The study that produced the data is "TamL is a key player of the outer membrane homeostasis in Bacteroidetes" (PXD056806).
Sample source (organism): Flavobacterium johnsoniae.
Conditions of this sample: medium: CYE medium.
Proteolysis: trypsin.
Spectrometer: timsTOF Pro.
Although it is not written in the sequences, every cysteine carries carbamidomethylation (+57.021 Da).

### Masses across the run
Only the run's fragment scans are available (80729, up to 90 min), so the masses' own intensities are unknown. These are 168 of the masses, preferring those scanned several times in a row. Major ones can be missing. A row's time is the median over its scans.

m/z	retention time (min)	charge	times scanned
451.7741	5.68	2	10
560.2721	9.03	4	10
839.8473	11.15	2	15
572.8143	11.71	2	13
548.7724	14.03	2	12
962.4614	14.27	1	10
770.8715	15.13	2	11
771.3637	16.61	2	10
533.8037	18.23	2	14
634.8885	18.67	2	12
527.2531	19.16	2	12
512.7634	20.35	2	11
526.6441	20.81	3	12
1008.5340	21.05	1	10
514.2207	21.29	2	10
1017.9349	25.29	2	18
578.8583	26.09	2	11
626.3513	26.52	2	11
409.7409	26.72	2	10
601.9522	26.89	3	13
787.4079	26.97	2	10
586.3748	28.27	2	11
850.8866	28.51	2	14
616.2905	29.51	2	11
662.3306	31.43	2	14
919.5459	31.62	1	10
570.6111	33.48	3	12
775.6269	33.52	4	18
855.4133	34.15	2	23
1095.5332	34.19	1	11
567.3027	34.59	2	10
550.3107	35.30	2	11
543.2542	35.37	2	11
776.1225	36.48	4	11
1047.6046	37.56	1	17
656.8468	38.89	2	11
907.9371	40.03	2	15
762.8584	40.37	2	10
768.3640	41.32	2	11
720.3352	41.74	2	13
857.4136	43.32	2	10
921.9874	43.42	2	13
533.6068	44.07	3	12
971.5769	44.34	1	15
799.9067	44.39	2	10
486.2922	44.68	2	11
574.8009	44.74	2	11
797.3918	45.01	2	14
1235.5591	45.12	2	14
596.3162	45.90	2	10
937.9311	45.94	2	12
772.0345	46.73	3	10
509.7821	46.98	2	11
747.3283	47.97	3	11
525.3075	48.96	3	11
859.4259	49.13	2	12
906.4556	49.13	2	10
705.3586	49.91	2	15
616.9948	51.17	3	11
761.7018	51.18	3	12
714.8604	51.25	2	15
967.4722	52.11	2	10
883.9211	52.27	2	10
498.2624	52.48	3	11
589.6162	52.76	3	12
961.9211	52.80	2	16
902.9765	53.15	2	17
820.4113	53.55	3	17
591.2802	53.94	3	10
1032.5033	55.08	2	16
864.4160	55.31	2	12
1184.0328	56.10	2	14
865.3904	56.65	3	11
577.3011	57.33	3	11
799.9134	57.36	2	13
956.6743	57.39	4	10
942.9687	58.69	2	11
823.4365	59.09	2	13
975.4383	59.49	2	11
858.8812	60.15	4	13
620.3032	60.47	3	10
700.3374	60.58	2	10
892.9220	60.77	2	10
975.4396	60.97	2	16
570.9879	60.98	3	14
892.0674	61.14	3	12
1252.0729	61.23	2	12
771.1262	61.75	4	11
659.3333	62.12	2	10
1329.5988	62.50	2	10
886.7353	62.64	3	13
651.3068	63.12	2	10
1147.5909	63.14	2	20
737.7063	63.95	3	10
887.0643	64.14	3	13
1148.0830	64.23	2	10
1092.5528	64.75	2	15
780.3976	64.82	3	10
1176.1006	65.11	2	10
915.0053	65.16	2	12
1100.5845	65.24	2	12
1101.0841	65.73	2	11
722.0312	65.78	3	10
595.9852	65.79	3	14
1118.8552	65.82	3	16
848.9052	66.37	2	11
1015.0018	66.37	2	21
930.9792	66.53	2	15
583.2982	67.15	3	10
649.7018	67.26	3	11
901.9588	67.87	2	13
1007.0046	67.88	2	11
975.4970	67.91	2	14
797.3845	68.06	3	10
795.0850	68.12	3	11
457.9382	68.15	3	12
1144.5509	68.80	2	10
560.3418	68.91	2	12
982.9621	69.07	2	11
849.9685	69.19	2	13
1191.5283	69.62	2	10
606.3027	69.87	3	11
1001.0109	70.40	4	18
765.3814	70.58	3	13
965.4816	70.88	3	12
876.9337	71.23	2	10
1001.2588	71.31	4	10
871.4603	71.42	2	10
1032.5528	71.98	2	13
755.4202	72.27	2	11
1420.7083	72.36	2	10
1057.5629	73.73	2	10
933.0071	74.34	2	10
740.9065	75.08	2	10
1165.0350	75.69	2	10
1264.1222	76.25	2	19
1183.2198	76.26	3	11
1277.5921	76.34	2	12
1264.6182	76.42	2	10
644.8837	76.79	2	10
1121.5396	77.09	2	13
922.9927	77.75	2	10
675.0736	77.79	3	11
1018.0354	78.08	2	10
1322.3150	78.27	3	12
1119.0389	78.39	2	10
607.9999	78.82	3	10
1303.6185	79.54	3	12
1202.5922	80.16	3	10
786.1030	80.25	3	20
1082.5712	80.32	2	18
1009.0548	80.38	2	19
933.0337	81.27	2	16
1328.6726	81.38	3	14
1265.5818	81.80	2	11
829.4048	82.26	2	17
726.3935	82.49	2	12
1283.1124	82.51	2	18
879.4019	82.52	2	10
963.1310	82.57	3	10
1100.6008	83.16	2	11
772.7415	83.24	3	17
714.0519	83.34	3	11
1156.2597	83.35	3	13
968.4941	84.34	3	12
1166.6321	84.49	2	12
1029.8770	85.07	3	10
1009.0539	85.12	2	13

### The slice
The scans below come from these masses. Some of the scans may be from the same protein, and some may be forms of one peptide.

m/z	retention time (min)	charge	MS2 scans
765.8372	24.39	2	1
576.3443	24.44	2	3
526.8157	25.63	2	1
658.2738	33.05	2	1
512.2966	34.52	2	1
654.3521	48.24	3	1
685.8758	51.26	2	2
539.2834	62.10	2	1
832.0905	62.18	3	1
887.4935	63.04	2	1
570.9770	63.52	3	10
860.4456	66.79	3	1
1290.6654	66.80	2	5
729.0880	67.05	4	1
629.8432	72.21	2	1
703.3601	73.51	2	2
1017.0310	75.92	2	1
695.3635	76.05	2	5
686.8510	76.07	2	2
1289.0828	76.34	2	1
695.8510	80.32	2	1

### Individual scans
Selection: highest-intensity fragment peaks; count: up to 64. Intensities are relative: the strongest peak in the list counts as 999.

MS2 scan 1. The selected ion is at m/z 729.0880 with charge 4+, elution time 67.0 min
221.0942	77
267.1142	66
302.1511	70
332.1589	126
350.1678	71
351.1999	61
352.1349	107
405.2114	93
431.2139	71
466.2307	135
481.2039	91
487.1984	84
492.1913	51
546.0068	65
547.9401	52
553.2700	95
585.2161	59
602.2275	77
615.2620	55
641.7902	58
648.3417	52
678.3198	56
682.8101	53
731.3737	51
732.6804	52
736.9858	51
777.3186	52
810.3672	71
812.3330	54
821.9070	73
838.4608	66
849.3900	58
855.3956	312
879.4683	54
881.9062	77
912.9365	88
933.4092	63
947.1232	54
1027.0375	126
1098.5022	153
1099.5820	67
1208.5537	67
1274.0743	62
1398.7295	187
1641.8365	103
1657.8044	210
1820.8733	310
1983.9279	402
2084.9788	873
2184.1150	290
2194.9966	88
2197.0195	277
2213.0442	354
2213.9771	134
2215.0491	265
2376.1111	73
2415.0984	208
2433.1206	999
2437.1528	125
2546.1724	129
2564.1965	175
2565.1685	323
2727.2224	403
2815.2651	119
Call: VSYMGYQTYYEEYKGLTENKDFGK (0.90)
What each peak is: b(3)-H2O 332.1589, b(3) 350.1678, y(3) 351.1999, int. YMG 352.1349, y(4) 466.2307, b(4) 481.2039, y(14)³⁺ 553.2700, int. YYEE 585.2161, b(7)-NH3 812.3330, y(21)³⁺ 855.3956, y(18)-NH3²⁺ 1098.5022, y(20)-NH3²⁺ 1208.5537, y(21)-NH3²⁺ 1274.0743, y(14) 1657.8044, y(15) 1820.8733, y(16) 1983.9279, y(17) 2084.9788, y(18)-H2O 2194.9966, y(18) 2213.0442, y(19) 2376.1111, y(20)-H2O 2415.0984, y(20) 2433.1206, y(21)-H2O 2546.1724, y(21) 2564.1965, y(22) 2727.2224

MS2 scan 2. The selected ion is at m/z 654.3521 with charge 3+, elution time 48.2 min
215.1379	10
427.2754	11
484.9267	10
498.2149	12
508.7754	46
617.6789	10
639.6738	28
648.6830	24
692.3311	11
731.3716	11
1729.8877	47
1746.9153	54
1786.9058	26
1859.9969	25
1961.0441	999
Call: TISATSIRDEENTVLRR (0.90)
What each peak is: b(2) 215.1379, y(3)-NH3 427.2754, y(8)²⁺ 508.7754, p-NH3³⁺ 648.6830, y(15)-NH3 1729.8877, y(15) 1746.9153, b(16) 1786.9058, y(16) 1859.9969, p 1961.0441

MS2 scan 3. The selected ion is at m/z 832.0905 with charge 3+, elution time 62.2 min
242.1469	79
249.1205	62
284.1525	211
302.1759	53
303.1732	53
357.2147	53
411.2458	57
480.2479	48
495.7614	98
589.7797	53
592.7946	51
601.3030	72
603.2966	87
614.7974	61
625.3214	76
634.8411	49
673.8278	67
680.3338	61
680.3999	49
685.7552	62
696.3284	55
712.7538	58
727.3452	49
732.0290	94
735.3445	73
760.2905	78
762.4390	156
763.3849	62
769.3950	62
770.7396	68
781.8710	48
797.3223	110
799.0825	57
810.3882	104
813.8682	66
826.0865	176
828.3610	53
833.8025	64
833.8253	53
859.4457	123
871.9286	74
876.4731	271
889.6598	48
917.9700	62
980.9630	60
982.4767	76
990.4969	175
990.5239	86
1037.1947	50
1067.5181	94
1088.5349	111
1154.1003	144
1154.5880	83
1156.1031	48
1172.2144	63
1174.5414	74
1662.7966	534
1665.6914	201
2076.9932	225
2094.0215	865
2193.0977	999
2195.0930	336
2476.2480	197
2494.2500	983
Call: TSIVNFDNHSLYLNNATDLSKK (0.90)
What each peak is: b(3) 302.1759, y(9)²⁺ 495.7614, b(11)²⁺ 614.7974, y(11)-NH3²⁺ 625.3214, b(12)²⁺ 696.3284, y(7) 762.4390, y(20)³⁺ 769.3950, p-H2O³⁺ 826.0865, y(15)²⁺ 859.4457, y(8) 876.4731, y(17)²⁺ 990.4969, y(9) 990.5239, y(19)-NH3²⁺ 1088.5349, y(18)-NH3 2076.9932, y(18) 2094.0215, y(19) 2193.0977, p 2494.2500

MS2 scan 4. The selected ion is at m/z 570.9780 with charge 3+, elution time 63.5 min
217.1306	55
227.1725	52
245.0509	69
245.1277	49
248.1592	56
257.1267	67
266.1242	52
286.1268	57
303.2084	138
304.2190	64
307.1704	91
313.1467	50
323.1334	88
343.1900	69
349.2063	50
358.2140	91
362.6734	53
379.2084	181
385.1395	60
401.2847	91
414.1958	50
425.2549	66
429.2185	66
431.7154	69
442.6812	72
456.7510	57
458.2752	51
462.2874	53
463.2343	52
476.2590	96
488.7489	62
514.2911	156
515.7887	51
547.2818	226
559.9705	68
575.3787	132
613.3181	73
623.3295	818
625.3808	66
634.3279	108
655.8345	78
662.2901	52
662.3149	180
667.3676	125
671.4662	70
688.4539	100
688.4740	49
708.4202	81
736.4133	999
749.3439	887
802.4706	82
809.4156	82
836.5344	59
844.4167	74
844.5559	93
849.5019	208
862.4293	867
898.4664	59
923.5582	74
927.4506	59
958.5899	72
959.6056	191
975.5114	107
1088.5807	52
Call: HQLPFILLSDEDKR (0.99)
What each peak is: int. PF 245.1277, b(2) 266.1242, y(2) 303.2084, int. LPF 358.2140, b(3) 379.2084, b(7)²⁺ 425.2549, y(7)²⁺ 431.7154, b(4) 476.2590, y(4) 547.2818, b(5) 623.3295, y(5) 662.3149, a(6) 708.4202, b(6) 736.4133, y(6) 749.3439, y(7)-H2O 844.4167, b(7) 849.5019, y(7) 862.4293, y(8) 975.5114, y(9) 1088.5807

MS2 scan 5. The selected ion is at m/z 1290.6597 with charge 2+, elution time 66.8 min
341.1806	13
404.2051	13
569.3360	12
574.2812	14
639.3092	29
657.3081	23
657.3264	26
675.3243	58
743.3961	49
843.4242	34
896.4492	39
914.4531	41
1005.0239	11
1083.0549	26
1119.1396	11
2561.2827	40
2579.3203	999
Call: SASVASATPAAPAN(+0.98)PTVELTPELAEGK (0.30) or SASVASATPAAPANPTVELTPELAEGK via the M+1 peak (0.20)
The 1 Da shift has two readings: isotope or deamidation.
What each peak is (top candidate): b(7) 574.2812, b(8)-H2O 657.3264, b(8) 675.3243, y(7) 743.3961, b(10) 843.4242, b(11)-H2O 896.4492, b(11) 914.4531, y(22)²⁺ 1083.0549

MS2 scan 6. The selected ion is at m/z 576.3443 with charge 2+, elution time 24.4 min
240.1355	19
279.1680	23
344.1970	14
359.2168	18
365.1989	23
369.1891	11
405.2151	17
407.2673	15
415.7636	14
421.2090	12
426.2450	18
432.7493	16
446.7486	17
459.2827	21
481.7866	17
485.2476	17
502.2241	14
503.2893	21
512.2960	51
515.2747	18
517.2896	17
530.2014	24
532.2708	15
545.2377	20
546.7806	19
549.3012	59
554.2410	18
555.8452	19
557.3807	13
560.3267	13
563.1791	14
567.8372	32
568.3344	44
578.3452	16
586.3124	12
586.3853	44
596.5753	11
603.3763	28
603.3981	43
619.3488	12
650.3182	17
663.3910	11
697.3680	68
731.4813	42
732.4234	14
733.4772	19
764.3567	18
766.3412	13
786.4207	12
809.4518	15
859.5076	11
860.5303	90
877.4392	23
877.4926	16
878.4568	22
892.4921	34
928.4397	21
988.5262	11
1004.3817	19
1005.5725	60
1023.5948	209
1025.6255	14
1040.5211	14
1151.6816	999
Call: KYEKPVFLK (0.99)
What each peak is: int. PVF 344.1970, y(3) 407.2673, b(3) 421.2090, b(7)²⁺ 446.7486, b(8)²⁺ 503.2893, y(8)²⁺ 512.2960, b(4)-NH3 532.2708, b(4) 549.3012, p-NH3²⁺ 567.8372, p-NH3²⁺ 13C 568.3344, y(5) 603.3763, y(6) 731.4813, y(7) 860.5303, b(7) 892.4921, b(8) 1005.5725, y(8) 1023.5948, p 1151.6816

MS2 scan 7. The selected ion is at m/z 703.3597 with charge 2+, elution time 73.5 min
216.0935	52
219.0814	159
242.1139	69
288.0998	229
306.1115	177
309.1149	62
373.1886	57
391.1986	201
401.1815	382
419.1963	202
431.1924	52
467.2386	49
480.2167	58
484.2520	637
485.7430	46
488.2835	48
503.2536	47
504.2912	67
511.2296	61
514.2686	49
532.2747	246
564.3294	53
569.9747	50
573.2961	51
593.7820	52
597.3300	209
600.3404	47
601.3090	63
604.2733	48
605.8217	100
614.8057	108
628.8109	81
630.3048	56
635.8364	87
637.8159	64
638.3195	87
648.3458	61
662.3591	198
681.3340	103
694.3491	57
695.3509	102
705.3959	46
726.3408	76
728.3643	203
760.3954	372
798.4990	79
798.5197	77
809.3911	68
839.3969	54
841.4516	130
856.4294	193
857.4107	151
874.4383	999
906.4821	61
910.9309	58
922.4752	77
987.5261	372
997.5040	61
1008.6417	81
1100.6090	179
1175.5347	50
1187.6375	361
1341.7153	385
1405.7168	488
Call: M(+15.99)ASIINYIHSQL (0.99)
What each peak is: b(2) 219.0814, b(3)-CH4SO 242.1139, b(3)-H2O 288.0998, b(3) 306.1115, a(4) 391.1986, b(4)-H2O 401.1815, b(4) 419.1963, y(4) 484.2520, b(5)-H2O 514.2686, b(5) 532.2747, y(5) 597.3300, b(11)-H2O²⁺ 628.8109, b(11)²⁺ 637.8159, b(11)²⁺ 13C 638.3195, p-H2O²⁺ 694.3491, y(6) 760.3954, b(7) 809.3911, y(7)-H2O 856.4294, y(7)-NH3 857.4107, y(7) 874.4383, b(8) 922.4752, y(8) 987.5261, y(9) 1100.6090, y(10) 1187.6375, p 1405.7168

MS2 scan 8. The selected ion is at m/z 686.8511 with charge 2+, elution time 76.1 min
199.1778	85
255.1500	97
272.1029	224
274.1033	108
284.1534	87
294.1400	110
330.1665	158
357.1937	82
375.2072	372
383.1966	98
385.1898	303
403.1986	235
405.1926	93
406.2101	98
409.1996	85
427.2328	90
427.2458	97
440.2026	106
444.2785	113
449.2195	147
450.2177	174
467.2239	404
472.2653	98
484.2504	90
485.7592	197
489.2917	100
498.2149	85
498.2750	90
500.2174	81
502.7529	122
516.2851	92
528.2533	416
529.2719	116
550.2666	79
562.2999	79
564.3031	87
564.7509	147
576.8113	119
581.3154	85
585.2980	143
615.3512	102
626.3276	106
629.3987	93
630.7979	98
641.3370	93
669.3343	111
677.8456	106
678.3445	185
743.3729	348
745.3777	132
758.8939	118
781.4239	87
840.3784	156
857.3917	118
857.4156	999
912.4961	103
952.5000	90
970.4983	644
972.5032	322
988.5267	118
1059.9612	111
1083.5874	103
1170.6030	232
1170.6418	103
Call: MASIINYIHSQ(-17.03)L (0.70)
What each peak is: b(3)-H2O 272.1029, y(3) 330.1665, a(4) 375.2072, b(4)-H2O 385.1898, b(4) 403.1986, y(4)-H2O 449.2195, y(4) 467.2239, y(8)²⁺ 485.7592, b(5)-H2O 498.2750, b(5) 516.2851, int. NYIH 528.2533, y(5)-H2O 562.2999, y(10)-H2O²⁺ 576.8113, p-H2O²⁺ 677.8456, p-NH3²⁺ 678.3445, y(6) 743.3729, y(7)-NH3 840.3784, y(7) 857.4156, y(8)-H2O 952.5000, y(8) 970.4983, y(9) 1083.5874, y(10) 1170.6030

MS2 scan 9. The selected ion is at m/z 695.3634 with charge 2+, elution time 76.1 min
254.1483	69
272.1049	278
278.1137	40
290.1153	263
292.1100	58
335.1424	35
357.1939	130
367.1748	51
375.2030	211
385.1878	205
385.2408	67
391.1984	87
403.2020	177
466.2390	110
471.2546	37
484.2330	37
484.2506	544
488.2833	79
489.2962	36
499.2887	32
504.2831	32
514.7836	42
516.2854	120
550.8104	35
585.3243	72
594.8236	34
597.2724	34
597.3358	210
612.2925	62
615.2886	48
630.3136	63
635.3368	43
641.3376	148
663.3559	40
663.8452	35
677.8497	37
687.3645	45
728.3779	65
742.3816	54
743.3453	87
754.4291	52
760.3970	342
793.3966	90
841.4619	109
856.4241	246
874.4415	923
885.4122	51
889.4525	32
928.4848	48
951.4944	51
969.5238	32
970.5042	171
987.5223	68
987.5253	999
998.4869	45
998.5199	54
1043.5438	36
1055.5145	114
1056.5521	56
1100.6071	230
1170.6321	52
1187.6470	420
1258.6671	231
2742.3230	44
Relative to scan 7, the neutral mass is about 15.99 Da lighter. Recurring here: that scan's y(4), y(5), y(6), y(7), y(8), y(9) and y(10). Shifted by that mass: scan 7's b(3) to 290.1153, b(4) to 403.2020, b(5) to 516.2854, b(7) to 793.3966.
Call: MASIINYIHSQL (0.99)
What each peak is: b(3)-H2O 272.1049, int. NY 278.1137, b(3) 290.1153, a(4) 375.2030, b(4)-H2O 385.1878, int. INY 391.1984, b(4) 403.2020, y(4)-H2O 466.2390, y(4) 484.2506, int. IINY 504.2831, b(5) 516.2854, y(9)²⁺ 550.8104, y(10)-H2O²⁺ 585.3243, y(5) 597.3358, y(6)-H2O 742.3816, y(6) 760.3970, b(7) 793.3966, y(7)-H2O 856.4241, y(7) 874.4415, b(8)-NH3 889.4525, y(8)-H2O 969.5238, y(8)-NH3 970.5042, y(8) 987.5253, b(9) 1043.5438, y(9) 1100.6071, y(10)-NH3 1170.6321, y(10) 1187.6470, y(11) 1258.6671

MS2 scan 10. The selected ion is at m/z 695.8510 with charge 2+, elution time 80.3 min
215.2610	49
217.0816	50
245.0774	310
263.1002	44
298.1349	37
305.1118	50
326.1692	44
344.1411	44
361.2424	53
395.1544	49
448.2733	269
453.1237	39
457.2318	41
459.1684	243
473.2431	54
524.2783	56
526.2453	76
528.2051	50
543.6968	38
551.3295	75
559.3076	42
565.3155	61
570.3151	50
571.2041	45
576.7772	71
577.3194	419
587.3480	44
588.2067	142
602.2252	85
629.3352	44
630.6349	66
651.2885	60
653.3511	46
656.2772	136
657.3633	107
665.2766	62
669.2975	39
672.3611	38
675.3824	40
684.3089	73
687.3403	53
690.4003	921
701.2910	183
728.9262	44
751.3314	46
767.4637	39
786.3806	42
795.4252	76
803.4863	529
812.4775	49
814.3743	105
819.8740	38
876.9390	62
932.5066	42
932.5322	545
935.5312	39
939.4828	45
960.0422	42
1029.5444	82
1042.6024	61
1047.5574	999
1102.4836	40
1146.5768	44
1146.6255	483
Call: DEVDELLESLTK (0.99)
What each peak is: a(2) 217.0816, b(2) 245.0774, b(3) 344.1411, y(3) 361.2424, y(4) 448.2733, b(4) 459.1684, y(9)²⁺ 524.2783, y(5)-H2O 559.3076, y(5) 577.3194, b(5) 588.2067, y(11)-H2O²⁺ 629.3352, p-NH3²⁺ 687.3403, y(6) 690.4003, b(6) 701.2910, a(7) 786.3806, y(7) 803.4863, b(7) 814.3743, y(8) 932.5322, y(9)-H2O 1029.5444, y(9) 1047.5574, y(10) 1146.6255

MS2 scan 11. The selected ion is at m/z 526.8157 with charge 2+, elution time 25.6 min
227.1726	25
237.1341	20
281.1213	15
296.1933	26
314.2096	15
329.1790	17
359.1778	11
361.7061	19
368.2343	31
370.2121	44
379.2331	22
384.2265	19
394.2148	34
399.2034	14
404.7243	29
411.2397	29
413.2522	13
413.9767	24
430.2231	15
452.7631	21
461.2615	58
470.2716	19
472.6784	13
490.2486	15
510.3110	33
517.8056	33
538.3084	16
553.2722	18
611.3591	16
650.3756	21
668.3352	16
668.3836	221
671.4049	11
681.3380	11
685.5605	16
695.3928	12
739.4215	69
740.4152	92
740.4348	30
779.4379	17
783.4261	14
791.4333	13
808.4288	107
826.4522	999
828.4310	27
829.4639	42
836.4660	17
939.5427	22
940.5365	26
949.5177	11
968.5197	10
Call: LISAGTVHVR (0.99)
What each peak is: b(2) 227.1726, int. VH 237.1341, b(3)-H2O 296.1933, b(3) 314.2096, int. ISAG 329.1790, y(7)-NH3²⁺ 361.7061, y(7)²⁺ 370.2121, y(3)-NH3 394.2148, y(8)-H2O²⁺ 404.7243, y(3) 411.2397, y(9)-H2O²⁺ 461.2615, y(9)²⁺ 470.2716, y(4) 510.3110, p-H2O²⁺ 517.8056, y(5) 611.3591, y(6)-H2O 650.3756, y(6) 668.3836, y(7) 739.4215, b(8) 779.4379, y(8)-H2O 808.4288, y(8) 826.4522, y(9) 939.5427

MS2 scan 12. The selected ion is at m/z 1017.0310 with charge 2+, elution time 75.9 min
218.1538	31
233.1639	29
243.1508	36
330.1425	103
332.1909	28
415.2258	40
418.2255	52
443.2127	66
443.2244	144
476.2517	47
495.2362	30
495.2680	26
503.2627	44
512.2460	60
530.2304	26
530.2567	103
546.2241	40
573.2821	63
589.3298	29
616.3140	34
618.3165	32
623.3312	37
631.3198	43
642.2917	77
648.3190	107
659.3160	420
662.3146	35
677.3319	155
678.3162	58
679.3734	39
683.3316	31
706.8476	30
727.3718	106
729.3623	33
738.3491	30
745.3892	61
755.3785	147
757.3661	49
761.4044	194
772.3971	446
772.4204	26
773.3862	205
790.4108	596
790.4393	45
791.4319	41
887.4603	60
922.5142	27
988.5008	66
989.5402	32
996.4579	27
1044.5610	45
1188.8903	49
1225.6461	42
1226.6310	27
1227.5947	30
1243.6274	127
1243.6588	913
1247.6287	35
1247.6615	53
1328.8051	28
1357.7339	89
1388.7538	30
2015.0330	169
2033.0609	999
Call: SNQLSFLPTGNIITEAEAK (0.99)
What each peak is: y(2) 218.1538, b(3) 330.1425, y(4) 418.2255, b(4) 443.2244, int. QLSF 476.2517, b(5)-H2O 512.2460, b(5) 530.2567, y(6) 648.3190, b(6)-H2O 659.3160, b(6) 677.3319, y(7) 761.4044, b(7)-H2O 772.3971, b(7)-NH3 773.3862, b(7) 790.4108, b(8) 887.4603, b(9) 988.5008, y(12)-H2O 1225.6461, y(12)-NH3 1226.6310, y(12) 1243.6588, p 2033.0609

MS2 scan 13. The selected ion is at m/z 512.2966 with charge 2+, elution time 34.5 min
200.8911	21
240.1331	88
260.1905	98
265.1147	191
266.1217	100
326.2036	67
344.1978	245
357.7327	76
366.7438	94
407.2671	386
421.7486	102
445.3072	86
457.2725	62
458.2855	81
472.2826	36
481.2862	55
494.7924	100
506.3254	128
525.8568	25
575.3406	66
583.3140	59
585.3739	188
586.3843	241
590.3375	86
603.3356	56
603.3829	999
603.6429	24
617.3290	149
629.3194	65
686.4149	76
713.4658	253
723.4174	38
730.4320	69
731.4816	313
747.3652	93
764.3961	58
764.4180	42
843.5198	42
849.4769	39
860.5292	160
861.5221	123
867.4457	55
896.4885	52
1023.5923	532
Against scan 6, this peptide measures about 128.10 Da lighter. The peaks in common include that scan's y(3), y(5), y(6) and y(7). Moved by the same mass: scan 6's b(7) to 764.3961 (b(6) here).
Call: YEKPVFLK (0.99)
What each peak is: a(2) 265.1147, int. PVF 344.1978, y(6)-NH3²⁺ 357.7327, y(3) 407.2671, y(4) 506.3254, y(5) 603.3829, b(5) 617.3290, y(6) 731.4816, b(6)-NH3 747.3652, b(6) 764.3961, y(7) 860.5292, p 1023.5923

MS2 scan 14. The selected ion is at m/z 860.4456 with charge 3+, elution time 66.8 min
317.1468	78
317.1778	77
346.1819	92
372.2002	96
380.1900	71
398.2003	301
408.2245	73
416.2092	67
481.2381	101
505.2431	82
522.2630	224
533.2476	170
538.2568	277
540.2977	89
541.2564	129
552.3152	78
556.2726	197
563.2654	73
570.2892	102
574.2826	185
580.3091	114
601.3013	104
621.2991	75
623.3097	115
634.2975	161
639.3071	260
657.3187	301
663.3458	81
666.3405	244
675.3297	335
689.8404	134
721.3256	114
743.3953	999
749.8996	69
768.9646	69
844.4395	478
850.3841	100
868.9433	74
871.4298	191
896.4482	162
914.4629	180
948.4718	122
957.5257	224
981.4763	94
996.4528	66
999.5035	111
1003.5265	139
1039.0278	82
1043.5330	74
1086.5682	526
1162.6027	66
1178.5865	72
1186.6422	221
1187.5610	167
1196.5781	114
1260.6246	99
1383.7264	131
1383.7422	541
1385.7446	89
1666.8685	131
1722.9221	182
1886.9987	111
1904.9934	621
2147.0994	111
Call: SASVASATPAAPANPTVELTPELAEGK (0.90)
What each peak is: y(7)²⁺ 372.2002, int. PANP 380.1900, b(5)-H2O 398.2003, int. PAAPA 408.2245, b(5) 416.2092, int. PANPT 481.2381, int. PAAPAN 522.2630, b(7)-H2O 556.2726, b(7) 574.2826, int. PANPTV 580.3091, b(8)-H2O 657.3187, b(8) 675.3297, y(7) 743.3953, y(8) 844.4395, b(11)-H2O 896.4482, b(11) 914.4629, y(9) 957.5257, y(20)²⁺ 1003.5265, y(10) 1086.5682, b(14)-H2O 1178.5865, b(14) 1196.5781, y(13) 1383.7422, y(19)-H2O 1886.9987, y(19) 1904.9934, y(22)-NH3 2147.0994
Apparently also in the isolation window: GAWFATSQFGYQQTK (2+, m/z 860.40): b(5) 533.2476, b(6) 634.2975, b(7) 721.3256, y(7) 871.4298, b(9) 996.4528, y(10) 1187.5610

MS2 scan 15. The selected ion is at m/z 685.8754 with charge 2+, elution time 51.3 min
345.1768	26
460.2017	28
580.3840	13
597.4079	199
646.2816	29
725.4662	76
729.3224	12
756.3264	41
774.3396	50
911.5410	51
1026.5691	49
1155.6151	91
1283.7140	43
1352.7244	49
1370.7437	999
Call: SKEDWQPILVR (0.99)
What each peak is: b(3) 345.1768, b(4) 460.2017, y(5)-NH3 580.3840, y(5) 597.4079, b(5) 646.2816, y(6) 725.4662, b(6)-H2O 756.3264, b(6) 774.3396, y(7) 911.5410, y(8) 1026.5691, y(9) 1155.6151, y(10) 1283.7140, p 1370.7437

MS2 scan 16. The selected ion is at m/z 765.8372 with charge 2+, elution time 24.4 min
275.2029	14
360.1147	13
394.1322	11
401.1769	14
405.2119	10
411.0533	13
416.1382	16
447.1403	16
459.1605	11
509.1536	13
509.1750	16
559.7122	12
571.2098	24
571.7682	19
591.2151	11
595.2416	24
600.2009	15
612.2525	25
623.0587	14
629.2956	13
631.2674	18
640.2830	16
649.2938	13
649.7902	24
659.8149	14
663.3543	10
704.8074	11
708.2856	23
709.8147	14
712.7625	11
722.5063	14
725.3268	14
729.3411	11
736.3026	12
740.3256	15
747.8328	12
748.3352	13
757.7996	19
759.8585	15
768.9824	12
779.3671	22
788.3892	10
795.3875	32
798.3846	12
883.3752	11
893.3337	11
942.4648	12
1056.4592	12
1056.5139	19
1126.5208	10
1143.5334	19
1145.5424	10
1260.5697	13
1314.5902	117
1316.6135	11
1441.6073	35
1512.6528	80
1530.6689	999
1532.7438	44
Call: SEGNSNFDEFEKK (0.90)
What each peak is: y(2) 275.2029, b(6)-H2O 571.2098, y(10)²⁺ 629.2956, y(11)-NH3²⁺ 649.2938, b(7) 736.3026, y(6) 795.3875, y(7) 942.4648, y(8) 1056.5139, y(9)-NH3 1126.5208, y(9) 1143.5334, y(11) 1314.5902, p 1530.6689

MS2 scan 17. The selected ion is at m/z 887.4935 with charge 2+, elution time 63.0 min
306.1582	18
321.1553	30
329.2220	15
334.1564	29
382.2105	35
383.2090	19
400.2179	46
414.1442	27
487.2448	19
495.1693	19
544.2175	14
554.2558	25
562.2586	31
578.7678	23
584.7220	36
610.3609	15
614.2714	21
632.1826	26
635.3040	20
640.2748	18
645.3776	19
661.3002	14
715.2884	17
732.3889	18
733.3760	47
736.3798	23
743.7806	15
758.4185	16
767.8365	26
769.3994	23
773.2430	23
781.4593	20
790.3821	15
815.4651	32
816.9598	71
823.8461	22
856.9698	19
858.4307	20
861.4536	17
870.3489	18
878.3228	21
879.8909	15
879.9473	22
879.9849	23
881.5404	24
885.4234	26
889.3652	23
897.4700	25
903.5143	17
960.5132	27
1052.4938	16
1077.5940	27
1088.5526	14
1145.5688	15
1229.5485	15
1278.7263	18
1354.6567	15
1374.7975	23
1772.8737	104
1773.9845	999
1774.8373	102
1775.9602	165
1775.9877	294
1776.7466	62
Call: AAKEPLSYVGINSVGLR (0.90)
What each peak is: b(4)-H2O 382.2105, b(4) 400.2179, b(6) 610.3609, y(6) 645.3776, y(8) 815.4651, y(10) 1077.5940, y(13) 1374.7975, p 1773.9845

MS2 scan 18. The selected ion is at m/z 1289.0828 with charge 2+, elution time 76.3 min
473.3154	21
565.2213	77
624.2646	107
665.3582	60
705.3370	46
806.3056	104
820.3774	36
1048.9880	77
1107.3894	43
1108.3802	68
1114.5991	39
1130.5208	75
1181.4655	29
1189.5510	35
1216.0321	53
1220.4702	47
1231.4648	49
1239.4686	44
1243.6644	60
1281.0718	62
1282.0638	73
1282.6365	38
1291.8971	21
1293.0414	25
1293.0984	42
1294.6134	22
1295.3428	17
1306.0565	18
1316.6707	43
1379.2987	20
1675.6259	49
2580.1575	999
Call: no confident match

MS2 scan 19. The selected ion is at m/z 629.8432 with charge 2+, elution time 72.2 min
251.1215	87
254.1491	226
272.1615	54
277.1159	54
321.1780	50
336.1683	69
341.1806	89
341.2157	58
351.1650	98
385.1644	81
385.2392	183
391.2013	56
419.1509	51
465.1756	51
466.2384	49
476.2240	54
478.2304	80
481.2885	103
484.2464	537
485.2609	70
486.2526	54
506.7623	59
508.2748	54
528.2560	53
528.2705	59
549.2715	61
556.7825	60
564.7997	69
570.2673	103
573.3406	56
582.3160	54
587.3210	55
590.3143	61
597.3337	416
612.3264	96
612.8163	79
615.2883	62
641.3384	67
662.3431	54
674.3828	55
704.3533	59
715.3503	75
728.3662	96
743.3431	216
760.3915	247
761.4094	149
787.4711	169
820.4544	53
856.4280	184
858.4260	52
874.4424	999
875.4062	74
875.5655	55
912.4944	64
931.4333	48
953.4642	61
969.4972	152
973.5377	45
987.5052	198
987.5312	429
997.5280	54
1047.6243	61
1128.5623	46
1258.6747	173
Against scan 9, this peptide measures about 131.04 Da lighter. The peaks in common include that scan's y(4), y(5), y(6), y(7) and y(8). Shifted by that mass: that scan's b(4) to 272.1615 (b(3) here), b(5) to 385.2392 (b(4) here), b(7) to 662.3431 (b(6) here), b(9) to 912.4944 (b(8) here).
Call: ASIINYIHSQL (0.99)
What each peak is: b(3)-H2O 254.1491, b(3) 272.1615, int. IIN 341.2157, b(4) 385.2392, y(4)-H2O 466.2384, y(4) 484.2464, y(8)-H2O²⁺ 485.2609, int. NYIH 528.2560, y(5) 597.3337, b(6) 662.3431, y(6) 760.3915, y(7)-H2O 856.4280, y(7) 874.4424, b(8) 912.4944, y(8)-H2O 969.4972, y(8) 987.5312, p 1258.6747

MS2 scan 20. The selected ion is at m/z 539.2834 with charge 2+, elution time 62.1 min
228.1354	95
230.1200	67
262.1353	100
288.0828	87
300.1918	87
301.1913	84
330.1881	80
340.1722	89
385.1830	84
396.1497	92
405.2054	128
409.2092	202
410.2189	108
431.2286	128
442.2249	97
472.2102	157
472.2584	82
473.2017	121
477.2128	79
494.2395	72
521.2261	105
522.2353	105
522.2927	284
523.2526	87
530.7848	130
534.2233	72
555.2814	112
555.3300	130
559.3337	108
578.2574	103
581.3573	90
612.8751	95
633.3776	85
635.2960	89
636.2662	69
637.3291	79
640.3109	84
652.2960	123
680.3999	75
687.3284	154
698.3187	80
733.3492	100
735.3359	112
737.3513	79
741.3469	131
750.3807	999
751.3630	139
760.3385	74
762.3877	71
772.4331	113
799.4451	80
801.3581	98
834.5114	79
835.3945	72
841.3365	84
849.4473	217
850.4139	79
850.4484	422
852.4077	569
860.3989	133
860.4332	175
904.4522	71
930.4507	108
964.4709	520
Call: INLM(+15.99)NELSK (0.90)
What each peak is: b(2) 228.1354, y(6) 737.3513, y(7) 850.4484, y(8) 964.4709
Apparently also in the isolation window: LNVNNLFDK (2+, m/z 538.79): y(3) 409.2092, y(4) 522.2927, y(6) 750.3807, y(7) 849.4473

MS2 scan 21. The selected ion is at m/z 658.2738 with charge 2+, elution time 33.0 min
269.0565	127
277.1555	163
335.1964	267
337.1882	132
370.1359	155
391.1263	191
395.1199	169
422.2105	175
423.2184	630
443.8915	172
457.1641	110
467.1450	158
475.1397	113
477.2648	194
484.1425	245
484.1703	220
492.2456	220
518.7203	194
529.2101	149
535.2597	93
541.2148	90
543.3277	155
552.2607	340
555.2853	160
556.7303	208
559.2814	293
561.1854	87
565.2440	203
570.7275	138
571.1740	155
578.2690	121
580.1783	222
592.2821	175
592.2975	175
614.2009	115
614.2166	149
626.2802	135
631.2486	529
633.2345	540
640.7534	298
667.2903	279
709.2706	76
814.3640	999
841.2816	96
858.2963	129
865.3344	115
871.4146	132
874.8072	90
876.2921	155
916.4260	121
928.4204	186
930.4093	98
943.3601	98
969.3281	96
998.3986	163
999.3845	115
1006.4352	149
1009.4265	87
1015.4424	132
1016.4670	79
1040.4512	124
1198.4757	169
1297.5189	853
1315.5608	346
Call: EGNSNFDEFEK (0.99)
What each peak is: b(4)-H2O 370.1359, y(3) 423.2184, b(5)-H2O 484.1703, y(4) 552.2607, y(9)-NH3²⁺ 556.7303, y(9)²⁺ 565.2440, b(6)-H2O 631.2486, y(5) 667.2903, y(6) 814.3640, b(8)-NH3 876.2921, y(7) 928.4204, y(8)-NH3 998.3986, y(8) 1015.4424

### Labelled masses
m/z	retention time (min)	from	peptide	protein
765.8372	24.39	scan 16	SEGNSNFDEFEKK	Uncharacterized protein (A0A1M6R1M9)
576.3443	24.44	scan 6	KYEKPVFLK	Outer membrane receptor proteins, mostly Fe transport (A0A1M5UEQ7)
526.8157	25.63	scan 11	LISAGTVHVR	Transcriptional regulator (A0A1B2U4Y1)
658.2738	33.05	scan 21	EGNSNFDEFEK	Uncharacterized protein (A0A1M6R1M9)
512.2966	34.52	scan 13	YEKPVFLK	Outer membrane receptor proteins, mostly Fe transport (A0A1M5UEQ7)
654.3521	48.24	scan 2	TISATSIRDEENTVLRR	Outer membrane receptor proteins, mostly Fe transport (A0A1M5UEQ7)
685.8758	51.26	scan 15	SKEDWQPILVR	Hypothetical lipoprotein (A5FHU7)
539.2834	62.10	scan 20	INLM(+15.99)NELSK	ftsY
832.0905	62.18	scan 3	TSIVNFDNHSLYLNNATDLSKK	Outer membrane receptor proteins, mostly Fe transport (A0A1M5UEQ7)
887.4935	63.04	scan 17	AAKEPLSYVGINSVGLR	Acyl-[acyl-carrier-protein]--UDP-N-acetylglucosamine O-acyltransferase (A0A1J7CGQ7)
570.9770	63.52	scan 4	HQLPFILLSDEDKR	thioredoxin-dependent peroxiredoxin (A5FNA8)
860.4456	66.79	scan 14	SASVASATPAAPANPTVELTPELAEGK	Hypothetical lipoprotein (A5FHU7)
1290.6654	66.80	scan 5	SASVASATPAAPAN(+0.98)PTVELTPELAEGK (only a guess)	Hypothetical lipoprotein (A5FHU7), if the peptide is right
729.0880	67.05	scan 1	VSYMGYQTYYEEYKGLTENKDFGK	Outer membrane receptor proteins, mostly Fe transport (A0A1M5UEQ7)
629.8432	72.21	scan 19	ASIINYIHSQL	Hypothetical lipoprotein (A5FHU7)
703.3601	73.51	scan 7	M(+15.99)ASIINYIHSQL	Hypothetical lipoprotein (A5FHU7)
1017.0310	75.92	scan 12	SNQLSFLPTGNIITEAEAK	Outer membrane receptor proteins, mostly Fe transport (A0A1M5UEQ7)
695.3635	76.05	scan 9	MASIINYIHSQL	Hypothetical lipoprotein (A5FHU7)
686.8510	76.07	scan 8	MASIINYIHSQ(-17.03)L (uncertain)	Hypothetical lipoprotein (A5FHU7), if the peptide is right
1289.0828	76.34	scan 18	unlabelled	-
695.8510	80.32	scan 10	DEVDELLESLTK	Glycosyltransferase, catalytic subunit of cellulose synthase and poly-beta-1,6-N-acetylglucosamine synthase (A0A1M5MCW5)

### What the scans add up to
- Scans 1, 2, 3, 6, 12 and 13: 6 peptides of Outer membrane receptor proteins, mostly Fe transport (SAMN05444388_113112, A0A1M5UEQ7). These scans cover residues 72-104, 350-368, 582-603 and 878-894 of its 920 residues.
- Scans 7, 9, 14, 15 and 19: 4 peptides of Hypothetical lipoprotein (Fjoh_2192, A5FHU7). These scans cover residues 23-49, 69-79 and 91-102 of its 102 residues. Scans 5 and 8 may belong here too.
- Scans 16 and 21: 2 peptides of Uncharacterized protein (SAMN05444388_101399, A0A1M6R1M9). These scans cover residues 2-14 of its 79 residues.